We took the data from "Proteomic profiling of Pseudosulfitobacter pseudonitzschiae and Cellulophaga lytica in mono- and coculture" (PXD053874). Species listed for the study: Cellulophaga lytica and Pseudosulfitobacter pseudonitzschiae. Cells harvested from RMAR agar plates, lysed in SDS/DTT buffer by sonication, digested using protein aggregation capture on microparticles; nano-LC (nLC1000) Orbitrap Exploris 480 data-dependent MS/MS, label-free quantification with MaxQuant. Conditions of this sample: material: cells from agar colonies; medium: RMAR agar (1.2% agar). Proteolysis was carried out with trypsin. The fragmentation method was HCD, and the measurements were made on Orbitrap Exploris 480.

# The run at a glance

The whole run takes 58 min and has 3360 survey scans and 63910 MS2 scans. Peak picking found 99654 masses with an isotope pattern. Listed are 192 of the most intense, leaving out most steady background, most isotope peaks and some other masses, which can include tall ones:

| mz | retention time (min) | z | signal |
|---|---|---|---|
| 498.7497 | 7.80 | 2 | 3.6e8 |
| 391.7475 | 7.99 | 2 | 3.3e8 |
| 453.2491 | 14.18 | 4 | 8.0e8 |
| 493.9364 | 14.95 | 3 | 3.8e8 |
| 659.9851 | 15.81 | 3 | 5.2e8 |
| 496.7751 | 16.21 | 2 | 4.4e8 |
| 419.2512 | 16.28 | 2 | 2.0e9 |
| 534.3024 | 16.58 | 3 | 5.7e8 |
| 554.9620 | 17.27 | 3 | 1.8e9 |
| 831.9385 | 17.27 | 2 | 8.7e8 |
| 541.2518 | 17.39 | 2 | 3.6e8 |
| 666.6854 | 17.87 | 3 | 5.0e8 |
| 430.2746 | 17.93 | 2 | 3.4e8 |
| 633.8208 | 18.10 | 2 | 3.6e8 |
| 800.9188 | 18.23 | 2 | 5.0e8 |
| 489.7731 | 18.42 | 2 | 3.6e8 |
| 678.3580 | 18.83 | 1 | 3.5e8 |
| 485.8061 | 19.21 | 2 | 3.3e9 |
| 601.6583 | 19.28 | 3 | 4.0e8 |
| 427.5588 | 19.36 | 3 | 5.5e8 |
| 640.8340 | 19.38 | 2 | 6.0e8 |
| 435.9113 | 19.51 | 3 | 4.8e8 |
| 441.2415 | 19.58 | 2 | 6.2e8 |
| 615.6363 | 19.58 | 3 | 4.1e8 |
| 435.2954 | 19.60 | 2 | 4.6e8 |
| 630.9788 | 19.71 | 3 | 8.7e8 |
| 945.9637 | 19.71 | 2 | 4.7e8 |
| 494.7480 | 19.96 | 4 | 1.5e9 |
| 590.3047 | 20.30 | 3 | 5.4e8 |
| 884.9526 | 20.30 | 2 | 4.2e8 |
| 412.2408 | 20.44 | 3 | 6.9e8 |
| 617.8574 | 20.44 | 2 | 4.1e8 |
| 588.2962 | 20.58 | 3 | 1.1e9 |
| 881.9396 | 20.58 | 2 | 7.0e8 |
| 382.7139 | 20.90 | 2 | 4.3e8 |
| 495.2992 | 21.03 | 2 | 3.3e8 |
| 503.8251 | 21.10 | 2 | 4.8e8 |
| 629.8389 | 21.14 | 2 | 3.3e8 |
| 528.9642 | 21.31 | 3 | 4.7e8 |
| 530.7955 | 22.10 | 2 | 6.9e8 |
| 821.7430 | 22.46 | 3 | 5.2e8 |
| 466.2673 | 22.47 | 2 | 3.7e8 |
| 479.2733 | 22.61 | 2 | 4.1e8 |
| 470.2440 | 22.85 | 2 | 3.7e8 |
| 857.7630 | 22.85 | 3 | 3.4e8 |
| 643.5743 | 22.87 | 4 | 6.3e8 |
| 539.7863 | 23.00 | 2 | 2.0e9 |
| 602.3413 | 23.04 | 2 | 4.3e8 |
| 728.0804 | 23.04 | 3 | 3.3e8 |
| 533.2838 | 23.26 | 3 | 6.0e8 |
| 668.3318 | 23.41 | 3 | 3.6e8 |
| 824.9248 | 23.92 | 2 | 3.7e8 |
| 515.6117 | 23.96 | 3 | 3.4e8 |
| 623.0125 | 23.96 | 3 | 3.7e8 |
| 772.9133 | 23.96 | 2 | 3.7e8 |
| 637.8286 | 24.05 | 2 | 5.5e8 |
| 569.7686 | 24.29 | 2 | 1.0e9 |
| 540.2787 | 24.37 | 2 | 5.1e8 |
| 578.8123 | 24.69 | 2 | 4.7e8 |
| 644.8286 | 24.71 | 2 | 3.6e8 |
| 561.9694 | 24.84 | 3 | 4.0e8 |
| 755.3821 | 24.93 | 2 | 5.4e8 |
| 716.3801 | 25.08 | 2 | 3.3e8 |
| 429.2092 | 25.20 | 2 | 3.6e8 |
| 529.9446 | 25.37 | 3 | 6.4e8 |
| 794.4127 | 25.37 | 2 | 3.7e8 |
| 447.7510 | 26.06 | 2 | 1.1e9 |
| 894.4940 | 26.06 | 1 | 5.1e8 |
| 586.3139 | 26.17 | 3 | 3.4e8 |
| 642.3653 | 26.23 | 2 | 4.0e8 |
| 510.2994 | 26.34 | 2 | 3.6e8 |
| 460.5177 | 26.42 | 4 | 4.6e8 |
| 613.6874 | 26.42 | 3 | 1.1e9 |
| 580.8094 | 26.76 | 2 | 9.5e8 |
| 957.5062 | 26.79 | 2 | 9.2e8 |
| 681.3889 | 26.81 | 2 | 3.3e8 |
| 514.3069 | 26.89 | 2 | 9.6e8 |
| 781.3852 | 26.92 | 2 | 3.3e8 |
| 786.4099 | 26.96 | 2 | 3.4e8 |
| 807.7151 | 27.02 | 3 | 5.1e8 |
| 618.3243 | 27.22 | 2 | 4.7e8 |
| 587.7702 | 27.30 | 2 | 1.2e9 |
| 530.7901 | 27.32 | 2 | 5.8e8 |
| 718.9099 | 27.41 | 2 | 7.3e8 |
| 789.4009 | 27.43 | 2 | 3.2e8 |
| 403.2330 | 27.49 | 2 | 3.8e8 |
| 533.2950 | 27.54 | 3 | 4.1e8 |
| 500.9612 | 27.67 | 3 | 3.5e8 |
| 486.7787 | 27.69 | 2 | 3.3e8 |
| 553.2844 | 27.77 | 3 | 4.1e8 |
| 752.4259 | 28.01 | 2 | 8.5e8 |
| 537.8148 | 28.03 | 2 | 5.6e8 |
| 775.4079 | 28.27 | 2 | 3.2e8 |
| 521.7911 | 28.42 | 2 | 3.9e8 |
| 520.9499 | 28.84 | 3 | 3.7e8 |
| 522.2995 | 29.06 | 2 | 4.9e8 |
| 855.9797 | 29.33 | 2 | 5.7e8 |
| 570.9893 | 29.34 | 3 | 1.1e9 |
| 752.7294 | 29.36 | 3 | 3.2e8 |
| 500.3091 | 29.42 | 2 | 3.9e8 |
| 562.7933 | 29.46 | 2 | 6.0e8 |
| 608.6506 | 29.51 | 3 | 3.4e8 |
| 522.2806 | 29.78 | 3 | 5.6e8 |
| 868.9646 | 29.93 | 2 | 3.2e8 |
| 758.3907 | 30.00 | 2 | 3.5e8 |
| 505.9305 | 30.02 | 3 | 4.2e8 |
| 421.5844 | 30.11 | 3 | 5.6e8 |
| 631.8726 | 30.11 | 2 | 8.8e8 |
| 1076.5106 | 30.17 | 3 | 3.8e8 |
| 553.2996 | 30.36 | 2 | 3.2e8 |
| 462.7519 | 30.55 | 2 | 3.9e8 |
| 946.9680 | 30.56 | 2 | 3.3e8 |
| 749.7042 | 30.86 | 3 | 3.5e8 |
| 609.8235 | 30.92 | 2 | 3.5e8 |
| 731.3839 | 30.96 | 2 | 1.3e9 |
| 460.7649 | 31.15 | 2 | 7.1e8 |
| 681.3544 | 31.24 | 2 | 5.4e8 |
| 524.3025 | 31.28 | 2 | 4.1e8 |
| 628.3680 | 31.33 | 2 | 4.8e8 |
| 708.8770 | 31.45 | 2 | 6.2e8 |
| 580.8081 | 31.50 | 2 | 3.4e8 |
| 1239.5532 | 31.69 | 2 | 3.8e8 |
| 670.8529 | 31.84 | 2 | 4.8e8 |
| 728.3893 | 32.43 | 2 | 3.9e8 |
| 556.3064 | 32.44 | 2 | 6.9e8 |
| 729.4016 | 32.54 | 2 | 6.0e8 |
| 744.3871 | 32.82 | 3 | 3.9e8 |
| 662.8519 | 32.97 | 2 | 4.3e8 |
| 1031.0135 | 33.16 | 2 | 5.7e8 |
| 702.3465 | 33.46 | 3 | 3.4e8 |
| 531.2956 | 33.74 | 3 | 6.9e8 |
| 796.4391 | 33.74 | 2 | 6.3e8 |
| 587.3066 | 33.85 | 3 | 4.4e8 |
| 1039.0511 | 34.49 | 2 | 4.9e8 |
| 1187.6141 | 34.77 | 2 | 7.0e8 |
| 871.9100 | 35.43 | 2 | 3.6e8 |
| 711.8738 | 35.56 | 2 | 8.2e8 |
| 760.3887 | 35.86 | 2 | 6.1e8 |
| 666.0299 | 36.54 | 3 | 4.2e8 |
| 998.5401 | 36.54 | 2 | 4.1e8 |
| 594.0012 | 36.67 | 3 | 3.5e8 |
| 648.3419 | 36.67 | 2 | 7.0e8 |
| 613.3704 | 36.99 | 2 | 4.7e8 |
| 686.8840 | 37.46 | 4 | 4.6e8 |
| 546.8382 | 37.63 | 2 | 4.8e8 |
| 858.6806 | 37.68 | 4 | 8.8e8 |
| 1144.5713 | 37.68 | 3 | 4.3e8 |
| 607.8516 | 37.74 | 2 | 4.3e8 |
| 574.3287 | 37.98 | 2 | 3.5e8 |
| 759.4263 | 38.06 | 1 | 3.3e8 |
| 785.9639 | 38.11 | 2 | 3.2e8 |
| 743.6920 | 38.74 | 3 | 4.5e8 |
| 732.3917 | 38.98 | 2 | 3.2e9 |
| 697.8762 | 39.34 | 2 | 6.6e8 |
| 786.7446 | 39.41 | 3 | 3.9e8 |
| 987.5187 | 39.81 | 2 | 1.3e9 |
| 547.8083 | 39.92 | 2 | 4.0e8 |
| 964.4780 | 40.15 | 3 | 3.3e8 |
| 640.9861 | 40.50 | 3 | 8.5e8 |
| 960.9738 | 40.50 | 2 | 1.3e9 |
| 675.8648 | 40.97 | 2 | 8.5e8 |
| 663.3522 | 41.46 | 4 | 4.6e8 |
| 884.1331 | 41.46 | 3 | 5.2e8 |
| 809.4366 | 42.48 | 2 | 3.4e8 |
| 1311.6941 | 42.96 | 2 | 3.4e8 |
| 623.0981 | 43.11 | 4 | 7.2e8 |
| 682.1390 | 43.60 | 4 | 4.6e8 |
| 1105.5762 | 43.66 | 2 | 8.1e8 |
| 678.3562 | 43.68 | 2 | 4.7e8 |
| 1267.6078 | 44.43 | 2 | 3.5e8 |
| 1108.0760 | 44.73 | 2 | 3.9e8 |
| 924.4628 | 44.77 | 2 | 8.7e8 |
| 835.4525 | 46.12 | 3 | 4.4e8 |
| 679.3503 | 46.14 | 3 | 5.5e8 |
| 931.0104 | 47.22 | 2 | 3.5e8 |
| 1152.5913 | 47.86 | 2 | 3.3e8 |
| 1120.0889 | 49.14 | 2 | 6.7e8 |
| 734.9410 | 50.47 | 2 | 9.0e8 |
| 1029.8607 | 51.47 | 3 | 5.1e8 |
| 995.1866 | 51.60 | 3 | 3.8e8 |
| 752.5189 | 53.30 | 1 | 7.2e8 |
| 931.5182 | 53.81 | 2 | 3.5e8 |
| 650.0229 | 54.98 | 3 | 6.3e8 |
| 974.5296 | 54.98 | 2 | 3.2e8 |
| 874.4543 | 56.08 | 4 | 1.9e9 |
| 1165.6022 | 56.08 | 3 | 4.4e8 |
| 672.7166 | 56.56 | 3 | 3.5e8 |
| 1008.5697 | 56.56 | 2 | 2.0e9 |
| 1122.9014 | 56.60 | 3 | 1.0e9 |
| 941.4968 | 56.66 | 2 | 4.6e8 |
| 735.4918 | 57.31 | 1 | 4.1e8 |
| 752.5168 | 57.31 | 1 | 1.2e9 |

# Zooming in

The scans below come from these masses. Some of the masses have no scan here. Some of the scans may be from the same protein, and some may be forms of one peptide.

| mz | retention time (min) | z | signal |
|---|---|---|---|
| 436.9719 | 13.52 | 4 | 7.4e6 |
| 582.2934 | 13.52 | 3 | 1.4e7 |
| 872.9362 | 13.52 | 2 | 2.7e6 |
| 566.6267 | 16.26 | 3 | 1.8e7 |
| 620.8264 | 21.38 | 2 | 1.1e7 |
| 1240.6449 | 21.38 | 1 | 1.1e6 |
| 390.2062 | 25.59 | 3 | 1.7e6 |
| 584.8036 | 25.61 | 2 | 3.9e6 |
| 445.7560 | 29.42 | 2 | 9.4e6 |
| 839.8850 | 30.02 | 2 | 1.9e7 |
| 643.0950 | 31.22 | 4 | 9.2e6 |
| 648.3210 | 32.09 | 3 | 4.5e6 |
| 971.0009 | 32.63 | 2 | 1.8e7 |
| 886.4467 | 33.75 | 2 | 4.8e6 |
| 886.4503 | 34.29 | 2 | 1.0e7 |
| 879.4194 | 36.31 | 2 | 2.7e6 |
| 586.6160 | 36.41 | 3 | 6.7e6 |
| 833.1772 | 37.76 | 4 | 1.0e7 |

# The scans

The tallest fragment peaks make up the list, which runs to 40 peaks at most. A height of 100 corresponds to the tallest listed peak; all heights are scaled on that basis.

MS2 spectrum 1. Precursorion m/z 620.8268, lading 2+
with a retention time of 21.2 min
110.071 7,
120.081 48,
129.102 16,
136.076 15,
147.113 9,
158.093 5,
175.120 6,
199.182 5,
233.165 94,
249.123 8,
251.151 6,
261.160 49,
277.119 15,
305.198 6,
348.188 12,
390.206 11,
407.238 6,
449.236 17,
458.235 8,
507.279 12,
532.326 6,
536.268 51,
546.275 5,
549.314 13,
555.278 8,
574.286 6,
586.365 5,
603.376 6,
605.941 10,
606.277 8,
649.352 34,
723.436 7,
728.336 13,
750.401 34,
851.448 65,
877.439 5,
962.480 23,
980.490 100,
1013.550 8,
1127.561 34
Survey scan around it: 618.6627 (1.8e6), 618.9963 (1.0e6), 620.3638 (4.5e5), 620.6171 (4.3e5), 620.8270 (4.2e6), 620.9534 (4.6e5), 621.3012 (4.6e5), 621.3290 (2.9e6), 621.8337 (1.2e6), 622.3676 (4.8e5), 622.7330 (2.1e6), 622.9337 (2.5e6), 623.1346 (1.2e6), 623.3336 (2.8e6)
Plausible peptides:
  IFETTISTNSK (very high, 99%)
Peak assignments: 980.490 y9, 233.165 a2, 851.448 y8, 536.268 y5, 261.160 b2, 120.081 Imm-F, 750.401 y7, 649.352 y6, 1127.561 y10, 962.480 y9-H2O, 449.236 y4, 129.102 y1-H2O, 277.119 internal FE, 348.188 y3, 390.206 b3, 147.113 y1, 249.123 internal FE-CO, 555.278 y10-H2O²⁺, 574.286 b5-H2O

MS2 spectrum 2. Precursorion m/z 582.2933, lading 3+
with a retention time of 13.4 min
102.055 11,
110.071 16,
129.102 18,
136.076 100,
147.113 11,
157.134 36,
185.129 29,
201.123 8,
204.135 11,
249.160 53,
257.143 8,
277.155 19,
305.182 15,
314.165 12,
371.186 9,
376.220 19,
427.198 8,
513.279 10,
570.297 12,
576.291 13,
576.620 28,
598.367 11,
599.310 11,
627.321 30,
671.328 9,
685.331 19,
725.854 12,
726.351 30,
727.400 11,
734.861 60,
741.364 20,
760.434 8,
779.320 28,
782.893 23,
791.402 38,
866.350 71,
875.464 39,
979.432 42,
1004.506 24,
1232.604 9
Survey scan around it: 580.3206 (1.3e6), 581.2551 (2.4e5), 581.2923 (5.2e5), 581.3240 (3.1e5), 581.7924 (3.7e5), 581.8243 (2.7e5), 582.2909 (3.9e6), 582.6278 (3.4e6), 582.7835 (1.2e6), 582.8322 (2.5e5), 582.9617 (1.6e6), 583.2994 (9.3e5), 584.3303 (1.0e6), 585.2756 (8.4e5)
Plausible peptides:
  YLVRVEDENGGHATGK (very high, 99%)
Peak assignments: 136.076 Imm-Y, 734.861 y14²⁺, 249.160 a2, 875.464 b7, 791.402 y15²⁺, 726.351 y14-NH3²⁺, 627.321 y7, 576.620 precursor-NH3³⁺, 1004.506 b8, 782.893 y15-NH3²⁺, 741.364 y8, 376.220 b3, 277.155 b2, 685.331 b12²⁺, 129.102 y1-H2O, 110.071 Imm-H, 305.182 y3, 576.291 precursor-H2O³⁺, 725.854 y14-H2O²⁺, 314.165 y7²⁺, 570.297 y6, 147.113 y1, 102.055 Imm-E, 204.135 y2, 513.279 y5, 371.186 y8²⁺, 427.198 y9-NH3²⁺, 760.434 b6, 257.143 y5²⁺

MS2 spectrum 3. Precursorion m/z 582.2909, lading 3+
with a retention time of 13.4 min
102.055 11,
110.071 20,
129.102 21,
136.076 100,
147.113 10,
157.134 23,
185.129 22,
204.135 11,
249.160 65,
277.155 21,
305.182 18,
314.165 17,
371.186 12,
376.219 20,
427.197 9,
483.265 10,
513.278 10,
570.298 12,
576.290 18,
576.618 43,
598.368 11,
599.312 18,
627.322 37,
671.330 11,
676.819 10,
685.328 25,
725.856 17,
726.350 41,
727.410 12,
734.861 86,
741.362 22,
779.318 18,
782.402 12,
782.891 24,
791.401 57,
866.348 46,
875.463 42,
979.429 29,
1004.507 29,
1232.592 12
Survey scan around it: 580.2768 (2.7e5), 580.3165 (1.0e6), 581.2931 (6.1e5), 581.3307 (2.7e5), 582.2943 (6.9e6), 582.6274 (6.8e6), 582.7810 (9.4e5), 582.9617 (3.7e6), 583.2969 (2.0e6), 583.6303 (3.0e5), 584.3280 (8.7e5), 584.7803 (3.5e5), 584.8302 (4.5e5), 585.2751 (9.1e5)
Same precursor as scan 2 and at about the same time. Shared peaks include scan 2's y5, y6, y7, y7²⁺, y8, y8²⁺, y14²⁺ and y15²⁺.
Plausible peptides:
  YLVRVEDENGGHATGK (very high, 99%)
Peak assignments: 136.076 Imm-Y, 734.861 y14²⁺, 249.160 a2, 791.401 y15²⁺, 576.618 precursor-NH3³⁺, 875.463 b7, 726.350 y14-NH3²⁺, 627.322 y7, 1004.507 b8, 685.328 b12²⁺, 782.891 y15-NH3²⁺, 741.362 y8, 277.155 b2, 129.102 y1-H2O, 376.219 b3, 110.071 Imm-H, 576.290 precursor-H2O³⁺, 305.182 y3, 725.856 y14-H2O²⁺, 314.165 y7²⁺, 371.186 y8²⁺, 1232.592 b11, 570.298 y6, 782.402 y15-H2O²⁺, 204.135 y2, 102.055 Imm-E, 513.278 y5, 147.113 y1, 676.819 b12-NH3²⁺, 427.197 y9-NH3²⁺

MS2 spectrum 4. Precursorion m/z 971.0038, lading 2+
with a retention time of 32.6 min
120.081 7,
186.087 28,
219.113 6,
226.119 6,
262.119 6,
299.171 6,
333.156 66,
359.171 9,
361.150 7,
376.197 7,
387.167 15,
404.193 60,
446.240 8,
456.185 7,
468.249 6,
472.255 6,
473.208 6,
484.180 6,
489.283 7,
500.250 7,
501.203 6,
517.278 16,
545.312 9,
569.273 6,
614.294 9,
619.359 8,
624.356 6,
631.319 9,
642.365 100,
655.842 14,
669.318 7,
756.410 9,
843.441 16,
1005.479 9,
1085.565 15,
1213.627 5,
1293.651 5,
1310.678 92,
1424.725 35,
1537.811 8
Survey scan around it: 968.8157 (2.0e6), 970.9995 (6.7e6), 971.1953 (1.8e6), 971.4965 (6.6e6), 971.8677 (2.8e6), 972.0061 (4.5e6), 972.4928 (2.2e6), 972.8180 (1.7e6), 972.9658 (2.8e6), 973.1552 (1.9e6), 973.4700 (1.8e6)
Plausible peptides:
  ANFAINPQLESNPPGMLK (very high, 99%)
Peak assignments: 642.365 y6, 1310.678 y12, 333.156 b3, 404.193 b4, 1424.725 y13, 186.087 b2, 843.441 y8, 517.278 b5, 387.167 b4-NH3, 1085.565 y10, 655.842 y12²⁺, 545.312 y5, 631.319 b6, 614.294 b6-NH3, 756.410 y7, 446.240 internal NFAI, 1537.811 y14, 120.081 Imm-F, 489.283 a5, 376.197 a4, 669.318 internal PQLESN, 500.250 b5-NH3, 468.249 internal PQLE, 226.119 internal PQ, 219.113 internal FA, 262.119 internal NF, 299.171 internal AIN, 1213.627 y11, 1293.651 y12-NH3

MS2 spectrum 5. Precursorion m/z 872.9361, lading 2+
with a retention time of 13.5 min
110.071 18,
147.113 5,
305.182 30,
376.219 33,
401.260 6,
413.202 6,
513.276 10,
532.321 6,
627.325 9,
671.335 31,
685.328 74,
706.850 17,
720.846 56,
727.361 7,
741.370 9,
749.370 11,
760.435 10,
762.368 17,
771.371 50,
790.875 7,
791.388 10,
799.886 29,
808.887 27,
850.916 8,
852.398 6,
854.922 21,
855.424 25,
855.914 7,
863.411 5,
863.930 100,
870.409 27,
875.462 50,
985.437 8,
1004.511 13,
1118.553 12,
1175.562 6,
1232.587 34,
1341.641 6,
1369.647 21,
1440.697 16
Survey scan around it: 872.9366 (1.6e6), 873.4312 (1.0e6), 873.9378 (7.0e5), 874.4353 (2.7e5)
The same neutral mass as scan 2, at another charge and at about the same time. The peaks in common include that scan's b8, b12²⁺, y1, y3, y5, y7, y8 and y15²⁺.
Plausible peptides:
  YLVRVEDENGGHATGK (very high, 99%)
Peak assignments: 863.930 precursor-H2O²⁺, 685.328 b12²⁺, 720.846 b13²⁺, 875.462 b7, 771.371 b14²⁺, 1232.587 b11, 376.219 b3, 305.182 y3, 799.886 b15²⁺, 870.409 y9, 1369.647 b12, 110.071 Imm-H, 762.368 b14-H2O²⁺, 1440.697 b13, 1004.511 b8, 1118.553 b9, 791.388 y15²⁺, 760.435 b6, 513.276 y5, 627.325 y7, 741.370 y8, 985.437 y10, 790.875 b15-H2O²⁺, 852.398 y9-H2O, 532.321 b4, 1175.562 b10, 147.113 y1

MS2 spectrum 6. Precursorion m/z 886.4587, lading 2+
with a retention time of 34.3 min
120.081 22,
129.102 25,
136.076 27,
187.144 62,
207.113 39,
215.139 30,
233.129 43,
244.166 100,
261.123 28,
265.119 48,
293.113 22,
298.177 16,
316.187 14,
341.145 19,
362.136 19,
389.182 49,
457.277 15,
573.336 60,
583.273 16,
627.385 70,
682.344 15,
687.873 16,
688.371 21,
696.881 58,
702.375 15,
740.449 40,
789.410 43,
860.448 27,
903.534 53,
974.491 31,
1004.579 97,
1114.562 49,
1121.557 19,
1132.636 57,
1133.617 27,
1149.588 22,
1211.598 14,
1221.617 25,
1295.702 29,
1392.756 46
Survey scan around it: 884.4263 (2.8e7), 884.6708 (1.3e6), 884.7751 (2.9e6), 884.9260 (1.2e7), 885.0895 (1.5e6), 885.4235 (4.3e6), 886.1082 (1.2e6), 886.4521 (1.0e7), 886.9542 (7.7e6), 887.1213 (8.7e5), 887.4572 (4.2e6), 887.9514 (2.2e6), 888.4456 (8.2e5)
Plausible peptides:
  EYSPYQTYIGLNVPK (high, 90%)
Peak assignments: 244.166 y2, 1004.579 y9, 627.385 y6, 696.881 y12²⁺, 1132.636 y10, 903.534 y8, 389.182 internal PYQ, 265.119 a2, 1392.756 y12, 233.129 internal PY-CO, 1295.702 y11, 261.123 internal PY, 136.076 Imm-Y, 129.102 y1-H2O, 293.113 b2, 688.371 y12-NH3²⁺, 362.136 b3-H2O, 687.873 y12-H2O²⁺, 457.277 y4
Probable second peptide in the scan: SFPENIEVKQDFTFNASEPSTLR [z=3] - 573.336 y5, 702.375 y6, 789.410 y7, 860.448 y8, 974.491 y9, 1121.557 y10

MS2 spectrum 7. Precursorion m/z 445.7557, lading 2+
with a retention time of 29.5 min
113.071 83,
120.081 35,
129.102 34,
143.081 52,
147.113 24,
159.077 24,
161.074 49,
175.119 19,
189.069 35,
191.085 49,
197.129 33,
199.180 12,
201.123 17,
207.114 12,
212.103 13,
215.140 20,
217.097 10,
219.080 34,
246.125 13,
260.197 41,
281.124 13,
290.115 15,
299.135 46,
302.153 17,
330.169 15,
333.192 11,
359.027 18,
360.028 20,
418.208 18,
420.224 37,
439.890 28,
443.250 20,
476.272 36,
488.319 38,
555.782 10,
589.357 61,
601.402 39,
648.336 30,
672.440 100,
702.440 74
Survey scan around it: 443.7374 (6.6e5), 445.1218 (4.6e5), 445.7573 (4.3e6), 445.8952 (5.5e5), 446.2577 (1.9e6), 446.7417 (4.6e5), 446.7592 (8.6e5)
Plausible peptides:
  GMLLTDIK (very high, 99%)
Peak assignments: 702.440 y6, 589.357 y5, 161.074 a2, 260.197 y2, 476.272 y4, 189.069 b2, 129.102 y1-H2O, 147.113 y1, 443.250 internal LLTD, 302.153 b3, 330.169 internal LTD

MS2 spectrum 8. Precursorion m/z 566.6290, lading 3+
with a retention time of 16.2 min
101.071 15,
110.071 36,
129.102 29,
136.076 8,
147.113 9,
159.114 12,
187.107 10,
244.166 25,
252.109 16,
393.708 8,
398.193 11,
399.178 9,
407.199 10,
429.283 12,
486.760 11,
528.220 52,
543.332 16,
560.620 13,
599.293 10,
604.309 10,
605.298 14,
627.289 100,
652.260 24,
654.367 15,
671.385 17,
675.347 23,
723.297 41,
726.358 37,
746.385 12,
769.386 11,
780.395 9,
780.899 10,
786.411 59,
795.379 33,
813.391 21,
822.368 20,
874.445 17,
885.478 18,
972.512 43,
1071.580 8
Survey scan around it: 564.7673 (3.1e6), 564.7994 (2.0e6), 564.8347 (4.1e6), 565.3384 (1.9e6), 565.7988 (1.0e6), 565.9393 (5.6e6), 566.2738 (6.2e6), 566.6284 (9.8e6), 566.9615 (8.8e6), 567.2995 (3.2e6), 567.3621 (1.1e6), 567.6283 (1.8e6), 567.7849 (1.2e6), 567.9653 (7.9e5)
Plausible peptides:
  HNFEVVSVDQNGKPK (very high, 99%)
Peak assignments: 627.289 b5, 786.411 y7, 528.220 b4, 972.512 y9, 726.358 b6, 110.071 Imm-H, 795.379 b7-H2O, 129.102 y1-H2O, 244.166 y2, 813.391 b7, 885.478 y8, 671.385 y6, 252.109 b2, 101.071 Imm-Q, 560.620 precursor-H2O³⁺, 159.114 internal VS-CO, 429.283 y4, 769.386 y7-NH3, 398.193 b7-H2O²⁺, 486.760 y9²⁺, 187.107 internal VS, 780.899 y14²⁺, 407.199 b7²⁺, 599.293 a5, 399.178 b3, 147.113 y1, 393.708 y7²⁺, 1071.580 y10

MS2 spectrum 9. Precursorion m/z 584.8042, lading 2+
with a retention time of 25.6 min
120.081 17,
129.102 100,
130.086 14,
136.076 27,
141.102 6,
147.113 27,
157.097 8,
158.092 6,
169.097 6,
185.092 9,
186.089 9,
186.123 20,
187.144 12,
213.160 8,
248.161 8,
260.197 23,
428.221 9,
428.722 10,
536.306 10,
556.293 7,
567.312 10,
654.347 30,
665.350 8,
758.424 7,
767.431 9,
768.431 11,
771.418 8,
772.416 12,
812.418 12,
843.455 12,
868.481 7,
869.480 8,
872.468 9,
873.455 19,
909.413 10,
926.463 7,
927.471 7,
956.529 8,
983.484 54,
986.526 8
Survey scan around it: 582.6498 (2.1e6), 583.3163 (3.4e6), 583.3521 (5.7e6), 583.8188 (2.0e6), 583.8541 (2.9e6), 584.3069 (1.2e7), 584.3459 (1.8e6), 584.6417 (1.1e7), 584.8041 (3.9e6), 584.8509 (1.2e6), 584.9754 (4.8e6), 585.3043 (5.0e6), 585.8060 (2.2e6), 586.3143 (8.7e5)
Plausible peptides:
  GKGNFEFELK (very high, 99%)
Peak assignments: 129.102 y1-H2O, 983.484 y8, 147.113 y1, 260.197 y2, 186.123 b2, 120.081 Imm-F, 130.086 y1-NH3, 812.418 y6, 909.413 b8, 536.306 y4, 665.350 y5, 927.471 y7 13C, 926.463 y7, 556.293 y9²⁺, 169.097 b2-NH3

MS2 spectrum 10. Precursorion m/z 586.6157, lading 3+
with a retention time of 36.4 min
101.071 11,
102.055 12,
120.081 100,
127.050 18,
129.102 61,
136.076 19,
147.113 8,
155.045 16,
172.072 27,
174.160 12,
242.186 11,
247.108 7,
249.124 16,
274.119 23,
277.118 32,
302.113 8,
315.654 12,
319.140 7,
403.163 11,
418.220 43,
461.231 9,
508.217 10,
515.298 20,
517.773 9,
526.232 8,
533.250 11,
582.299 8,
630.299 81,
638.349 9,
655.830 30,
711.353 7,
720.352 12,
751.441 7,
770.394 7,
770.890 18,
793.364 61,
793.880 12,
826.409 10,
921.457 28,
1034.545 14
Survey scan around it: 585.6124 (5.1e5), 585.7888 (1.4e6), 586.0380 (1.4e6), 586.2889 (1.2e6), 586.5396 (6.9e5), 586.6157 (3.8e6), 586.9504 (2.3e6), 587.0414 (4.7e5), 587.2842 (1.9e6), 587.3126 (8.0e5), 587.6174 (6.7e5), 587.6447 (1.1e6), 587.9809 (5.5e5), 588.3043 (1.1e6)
Plausible peptides:
  GNFEFELKYPDWGR (very high, 99%)
Peak assignments: 120.081 Imm-F, 630.299 y5, 793.364 y6, 418.220 y3, 277.118 internal FE, 655.830 y10²⁺, 921.457 y7, 172.072 b2, 136.076 Imm-Y, 249.124 internal FE-CO, 155.045 b2-NH3, 1034.545 y8, 102.055 Imm-E, 720.352 y11²⁺, 315.654 y5²⁺, 793.880 y12²⁺, 533.250 y4, 242.186 internal LK, 461.231 y7²⁺, 517.773 y8²⁺, 582.299 y9²⁺, 302.113 b3-NH3, 711.353 y11-H2O²⁺, 319.140 b3

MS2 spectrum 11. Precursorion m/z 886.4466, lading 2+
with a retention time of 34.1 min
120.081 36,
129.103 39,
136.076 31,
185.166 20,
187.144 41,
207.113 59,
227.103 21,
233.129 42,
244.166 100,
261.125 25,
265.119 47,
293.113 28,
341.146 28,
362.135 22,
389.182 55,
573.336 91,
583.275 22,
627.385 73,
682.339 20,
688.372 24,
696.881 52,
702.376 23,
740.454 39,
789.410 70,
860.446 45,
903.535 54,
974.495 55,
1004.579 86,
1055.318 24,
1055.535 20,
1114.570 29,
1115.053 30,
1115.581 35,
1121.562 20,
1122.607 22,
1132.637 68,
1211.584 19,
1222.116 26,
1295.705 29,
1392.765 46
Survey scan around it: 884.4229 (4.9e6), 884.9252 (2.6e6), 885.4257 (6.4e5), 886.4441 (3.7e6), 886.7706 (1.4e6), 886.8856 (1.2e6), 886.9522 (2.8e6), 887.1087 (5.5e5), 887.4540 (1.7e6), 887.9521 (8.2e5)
The same precursor as scan 6 and at about the same time. The peaks in common include that scan's y2, y6, y8, y9, y10, y11, y12 and y12²⁺.
Plausible peptides:
  EYSPYQTYIGLNVPK (high, 90%)
Peak assignments: 244.166 y2, 1004.579 y9, 627.385 y6, 1132.637 y10, 389.182 internal PYQ, 903.535 y8, 696.881 y12²⁺, 265.119 a2, 1392.765 y12, 233.129 internal PY-CO, 129.103 y1-H2O, 136.076 Imm-Y, 1295.705 y11, 293.113 b2, 261.125 internal PY, 688.372 y12-NH3²⁺, 362.135 b3-H2O
Probable second peptide in the scan: SFPENIEVKQDFTFNASEPSTLR [z=3] - 573.336 y5, 702.376 y6, 789.410 y7, 860.446 y8, 974.495 y9, 1121.562 y10

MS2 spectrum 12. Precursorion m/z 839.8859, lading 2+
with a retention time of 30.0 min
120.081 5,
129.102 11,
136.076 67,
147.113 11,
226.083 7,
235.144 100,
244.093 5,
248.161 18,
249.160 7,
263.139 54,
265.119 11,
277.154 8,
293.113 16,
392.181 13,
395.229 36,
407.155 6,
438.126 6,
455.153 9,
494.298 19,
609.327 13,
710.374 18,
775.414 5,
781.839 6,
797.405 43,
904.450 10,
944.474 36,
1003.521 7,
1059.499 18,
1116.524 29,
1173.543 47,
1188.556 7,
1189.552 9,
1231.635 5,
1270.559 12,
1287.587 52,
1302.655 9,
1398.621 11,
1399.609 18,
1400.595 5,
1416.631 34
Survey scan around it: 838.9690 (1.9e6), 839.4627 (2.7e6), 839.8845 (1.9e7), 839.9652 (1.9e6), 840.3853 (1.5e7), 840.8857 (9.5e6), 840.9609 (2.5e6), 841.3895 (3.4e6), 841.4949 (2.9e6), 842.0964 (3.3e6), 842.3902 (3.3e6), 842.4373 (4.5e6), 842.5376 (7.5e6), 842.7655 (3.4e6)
Plausible peptides:
  VYENGGDFSTDVFTK (very high, 99%)
Peak assignments: 235.144 a2, 136.076 Imm-Y, 263.139 b2, 1287.587 y12, 1173.543 y11, 797.405 y7, 395.229 y3, 944.474 y8, 1416.631 y13, 1116.524 y10, 494.298 y4, 1059.499 y9, 710.374 y6, 248.161 y2, 1399.609 y13-NH3, 293.113 internal YE, 392.181 b3, 609.327 y5, 1270.559 y12-NH3, 147.113 y1, 129.102 y1-H2O, 1398.621 y13-H2O, 265.119 internal YE-CO, 226.083 internal EN-H2O, 781.839 y14-NH3²⁺, 407.155 internal YEN, 120.081 Imm-F, 244.093 internal EN

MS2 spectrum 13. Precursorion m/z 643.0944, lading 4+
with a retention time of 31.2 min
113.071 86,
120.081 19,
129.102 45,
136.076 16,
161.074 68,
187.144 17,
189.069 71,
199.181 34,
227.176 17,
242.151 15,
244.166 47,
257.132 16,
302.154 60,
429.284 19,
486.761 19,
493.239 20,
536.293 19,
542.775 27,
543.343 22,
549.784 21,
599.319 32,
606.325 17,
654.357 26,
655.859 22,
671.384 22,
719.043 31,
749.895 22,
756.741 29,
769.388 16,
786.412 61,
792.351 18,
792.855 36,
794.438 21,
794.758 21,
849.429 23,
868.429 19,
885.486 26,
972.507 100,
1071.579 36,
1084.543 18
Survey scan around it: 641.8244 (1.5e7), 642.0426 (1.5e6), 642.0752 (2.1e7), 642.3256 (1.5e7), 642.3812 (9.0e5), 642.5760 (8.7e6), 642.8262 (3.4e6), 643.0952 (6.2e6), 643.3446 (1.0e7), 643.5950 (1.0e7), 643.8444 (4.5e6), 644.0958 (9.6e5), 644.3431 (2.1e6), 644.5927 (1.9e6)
Compared with scan 8, this peptide measures about 871.48 Da heavier. Recurring here: that scan's y2, y4, y6, y7, y8, y9, y9²⁺ and y10.
Plausible peptides:
  GMLLTDIKHNFEVVSVDQNGKPK (very high, 99%)
Peak assignments: 972.507 y9, 189.069 b2, 161.074 a2, 786.412 y7, 302.154 b3, 244.166 y2, 129.102 y1-H2O, 1071.579 y10, 199.181 internal LL-CO, 719.043 y19³⁺, 756.741 y20³⁺, 654.357 y6-NH3, 885.486 y8, 849.429 y15²⁺, 749.895 b13²⁺, 671.384 y6, 794.438 y21³⁺, 536.293 y10²⁺, 486.761 y9²⁺, 429.284 y4, 120.081 Imm-F, 227.176 internal LL, 769.388 y7-NH3

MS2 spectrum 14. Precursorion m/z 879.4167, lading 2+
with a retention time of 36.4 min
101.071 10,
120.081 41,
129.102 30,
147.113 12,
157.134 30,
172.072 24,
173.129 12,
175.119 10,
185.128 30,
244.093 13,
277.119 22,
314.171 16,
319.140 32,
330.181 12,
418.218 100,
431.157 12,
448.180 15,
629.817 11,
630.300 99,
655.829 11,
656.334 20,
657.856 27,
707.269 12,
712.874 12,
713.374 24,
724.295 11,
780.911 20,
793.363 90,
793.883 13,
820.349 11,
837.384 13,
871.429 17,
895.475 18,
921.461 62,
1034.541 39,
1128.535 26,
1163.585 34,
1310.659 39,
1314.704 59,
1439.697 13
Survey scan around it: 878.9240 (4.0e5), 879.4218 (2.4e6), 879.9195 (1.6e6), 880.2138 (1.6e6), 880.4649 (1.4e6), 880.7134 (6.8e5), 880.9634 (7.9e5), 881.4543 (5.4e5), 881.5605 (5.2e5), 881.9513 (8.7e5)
The same neutral mass as scan 10, in a different charge state and at about the same time. The peaks in common include scan 10's b3, y3, y5, y6, y7, y8, y10²⁺ and y12²⁺.
Plausible peptides:
  GNFEFELKYPDWGR (very high, 99%)
Peak assignments: 418.218 y3, 630.300 y5, 793.363 y6, 921.461 y7, 120.081 Imm-F, 1310.659 y10, 1034.541 y8, 1163.585 y9, 319.140 b3, 1128.535 b9, 172.072 b2, 277.119 internal FE, 448.180 b4, 1439.697 y11, 837.384 b7, 793.883 y12²⁺, 431.157 b4-NH3, 707.269 b6-NH3, 820.349 b7-NH3, 724.295 b6, 655.829 y10²⁺, 175.119 y1

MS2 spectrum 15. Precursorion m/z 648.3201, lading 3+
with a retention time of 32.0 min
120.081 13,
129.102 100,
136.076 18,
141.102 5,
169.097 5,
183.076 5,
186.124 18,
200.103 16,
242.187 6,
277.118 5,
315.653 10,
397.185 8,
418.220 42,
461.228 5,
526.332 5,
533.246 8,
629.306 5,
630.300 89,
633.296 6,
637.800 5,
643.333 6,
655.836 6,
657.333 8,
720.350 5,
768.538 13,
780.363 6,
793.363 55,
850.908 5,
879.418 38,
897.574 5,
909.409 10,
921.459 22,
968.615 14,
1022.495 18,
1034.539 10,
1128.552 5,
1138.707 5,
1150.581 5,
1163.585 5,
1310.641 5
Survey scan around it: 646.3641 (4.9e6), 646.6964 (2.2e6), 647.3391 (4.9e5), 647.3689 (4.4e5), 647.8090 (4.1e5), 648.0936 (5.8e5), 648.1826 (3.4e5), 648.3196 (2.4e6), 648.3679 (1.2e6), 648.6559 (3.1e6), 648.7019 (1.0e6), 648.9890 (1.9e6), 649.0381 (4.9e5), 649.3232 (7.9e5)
Against scan 10, this peptide measures about 185.11 Da heavier. Recurring here: that scan's y5, y5²⁺, y6, y7, y7²⁺, y8, y10²⁺ and y11²⁺.
Plausible peptides:
  GKGNFEFELKYPDWGR (very high, 99%)
Peak assignments: 630.300 y5, 793.363 y6, 418.220 y3, 879.418 y14²⁺, 921.459 y7, 186.124 b2, 136.076 Imm-Y, 1022.495 b9, 120.081 Imm-F, 315.653 y5²⁺, 909.409 b8, 1034.539 y8, 657.333 b11²⁺, 533.246 y4, 397.185 y6²⁺, 655.836 y10²⁺, 242.187 internal LK, 633.296 b6, 780.363 b7, 1163.585 y9, 850.908 y13²⁺, 461.228 y7²⁺, 169.097 b2-NH3, 720.350 y11²⁺, 1310.641 y10, 1150.581 b10, 277.118 internal FE

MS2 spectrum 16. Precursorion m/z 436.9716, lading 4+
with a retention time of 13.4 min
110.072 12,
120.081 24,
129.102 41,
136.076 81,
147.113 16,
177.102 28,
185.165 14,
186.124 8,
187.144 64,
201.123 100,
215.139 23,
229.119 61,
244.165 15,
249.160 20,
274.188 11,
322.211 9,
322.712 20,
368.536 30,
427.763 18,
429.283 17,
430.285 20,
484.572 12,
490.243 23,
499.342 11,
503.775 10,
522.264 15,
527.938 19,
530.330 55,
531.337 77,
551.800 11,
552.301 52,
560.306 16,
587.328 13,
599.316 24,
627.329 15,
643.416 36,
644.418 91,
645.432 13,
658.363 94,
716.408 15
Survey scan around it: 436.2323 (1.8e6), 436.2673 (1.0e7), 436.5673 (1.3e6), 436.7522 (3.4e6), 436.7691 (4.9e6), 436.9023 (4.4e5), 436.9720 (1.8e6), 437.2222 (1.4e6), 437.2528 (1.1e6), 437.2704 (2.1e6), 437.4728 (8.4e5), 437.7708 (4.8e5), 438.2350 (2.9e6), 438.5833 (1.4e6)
Plausible peptides:
  YLVRVEDENGGHATGK (high, 90%)
Peak assignments: 136.076 Imm-Y, 129.102 y1-H2O, 490.243 y14³⁺, 249.160 a2, 527.938 y15³⁺, 147.113 y1, 627.329 y7, 110.072 Imm-H, 186.124 y2-H2O

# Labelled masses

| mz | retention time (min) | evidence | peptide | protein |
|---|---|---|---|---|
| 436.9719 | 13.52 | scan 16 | YLVRVEDENGGHATGK | Alpha-2-macroglobulin domain protein (F0RFK4) |
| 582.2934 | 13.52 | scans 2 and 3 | YLVRVEDENGGHATGK | Alpha-2-macroglobulin domain protein (F0RFK4) |
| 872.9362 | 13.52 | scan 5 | YLVRVEDENGGHATGK | Alpha-2-macroglobulin domain protein (F0RFK4) |
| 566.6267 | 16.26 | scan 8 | HNFEVVSVDQNGKPK | Alpha-2-macroglobulin domain protein (F0RFK4) |
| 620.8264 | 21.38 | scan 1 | IFETTISTNSK | Alpha-2-macroglobulin domain protein (F0RFK4) |
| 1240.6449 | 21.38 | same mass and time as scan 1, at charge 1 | IFETTISTNSK | Alpha-2-macroglobulin domain protein (F0RFK4) |
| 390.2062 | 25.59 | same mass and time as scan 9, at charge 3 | GKGNFEFELK | Alpha-2-macroglobulin domain protein (F0RFK4) |
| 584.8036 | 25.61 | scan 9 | GKGNFEFELK | Alpha-2-macroglobulin domain protein (F0RFK4) |
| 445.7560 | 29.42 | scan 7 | GMLLTDIK | Alpha-2-macroglobulin domain protein (F0RFK4) |
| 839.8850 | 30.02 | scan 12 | VYENGGDFSTDVFTK | Alpha-2-macroglobulin domain protein (F0RFK4) |
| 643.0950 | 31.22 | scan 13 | GMLLTDIKHNFEVVSVDQNGKPK | Alpha-2-macroglobulin domain protein (F0RFK4) |
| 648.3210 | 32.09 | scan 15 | GKGNFEFELKYPDWGR | Alpha-2-macroglobulin domain protein (F0RFK4) |
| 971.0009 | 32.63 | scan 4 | ANFAINPQLESNPPGMLK | Alpha-2-macroglobulin domain protein (F0RFK4) |
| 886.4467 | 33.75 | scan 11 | EYSPYQTYIGLNVPK | Alpha-2-macroglobulin domain protein (F0RFK4) |
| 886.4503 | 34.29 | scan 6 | EYSPYQTYIGLNVPK | Alpha-2-macroglobulin domain protein (F0RFK4) |
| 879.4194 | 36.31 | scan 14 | GNFEFELKYPDWGR | Alpha-2-macroglobulin domain protein (F0RFK4) |
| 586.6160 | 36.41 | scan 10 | GNFEFELKYPDWGR | Alpha-2-macroglobulin domain protein (F0RFK4) |
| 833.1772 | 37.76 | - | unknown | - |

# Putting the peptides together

- Scans 1, 2, 3, 4, 5, 6, 7, 8, 9, 10, 11, 12, 13, 14, 15 and 16: 11 peptides of Alpha-2-macroglobulin domain protein (Celly_1124, F0RFK4). These scans cover residues 792-809, 816-845, 851-873 and 910-952 of its 1836 residues.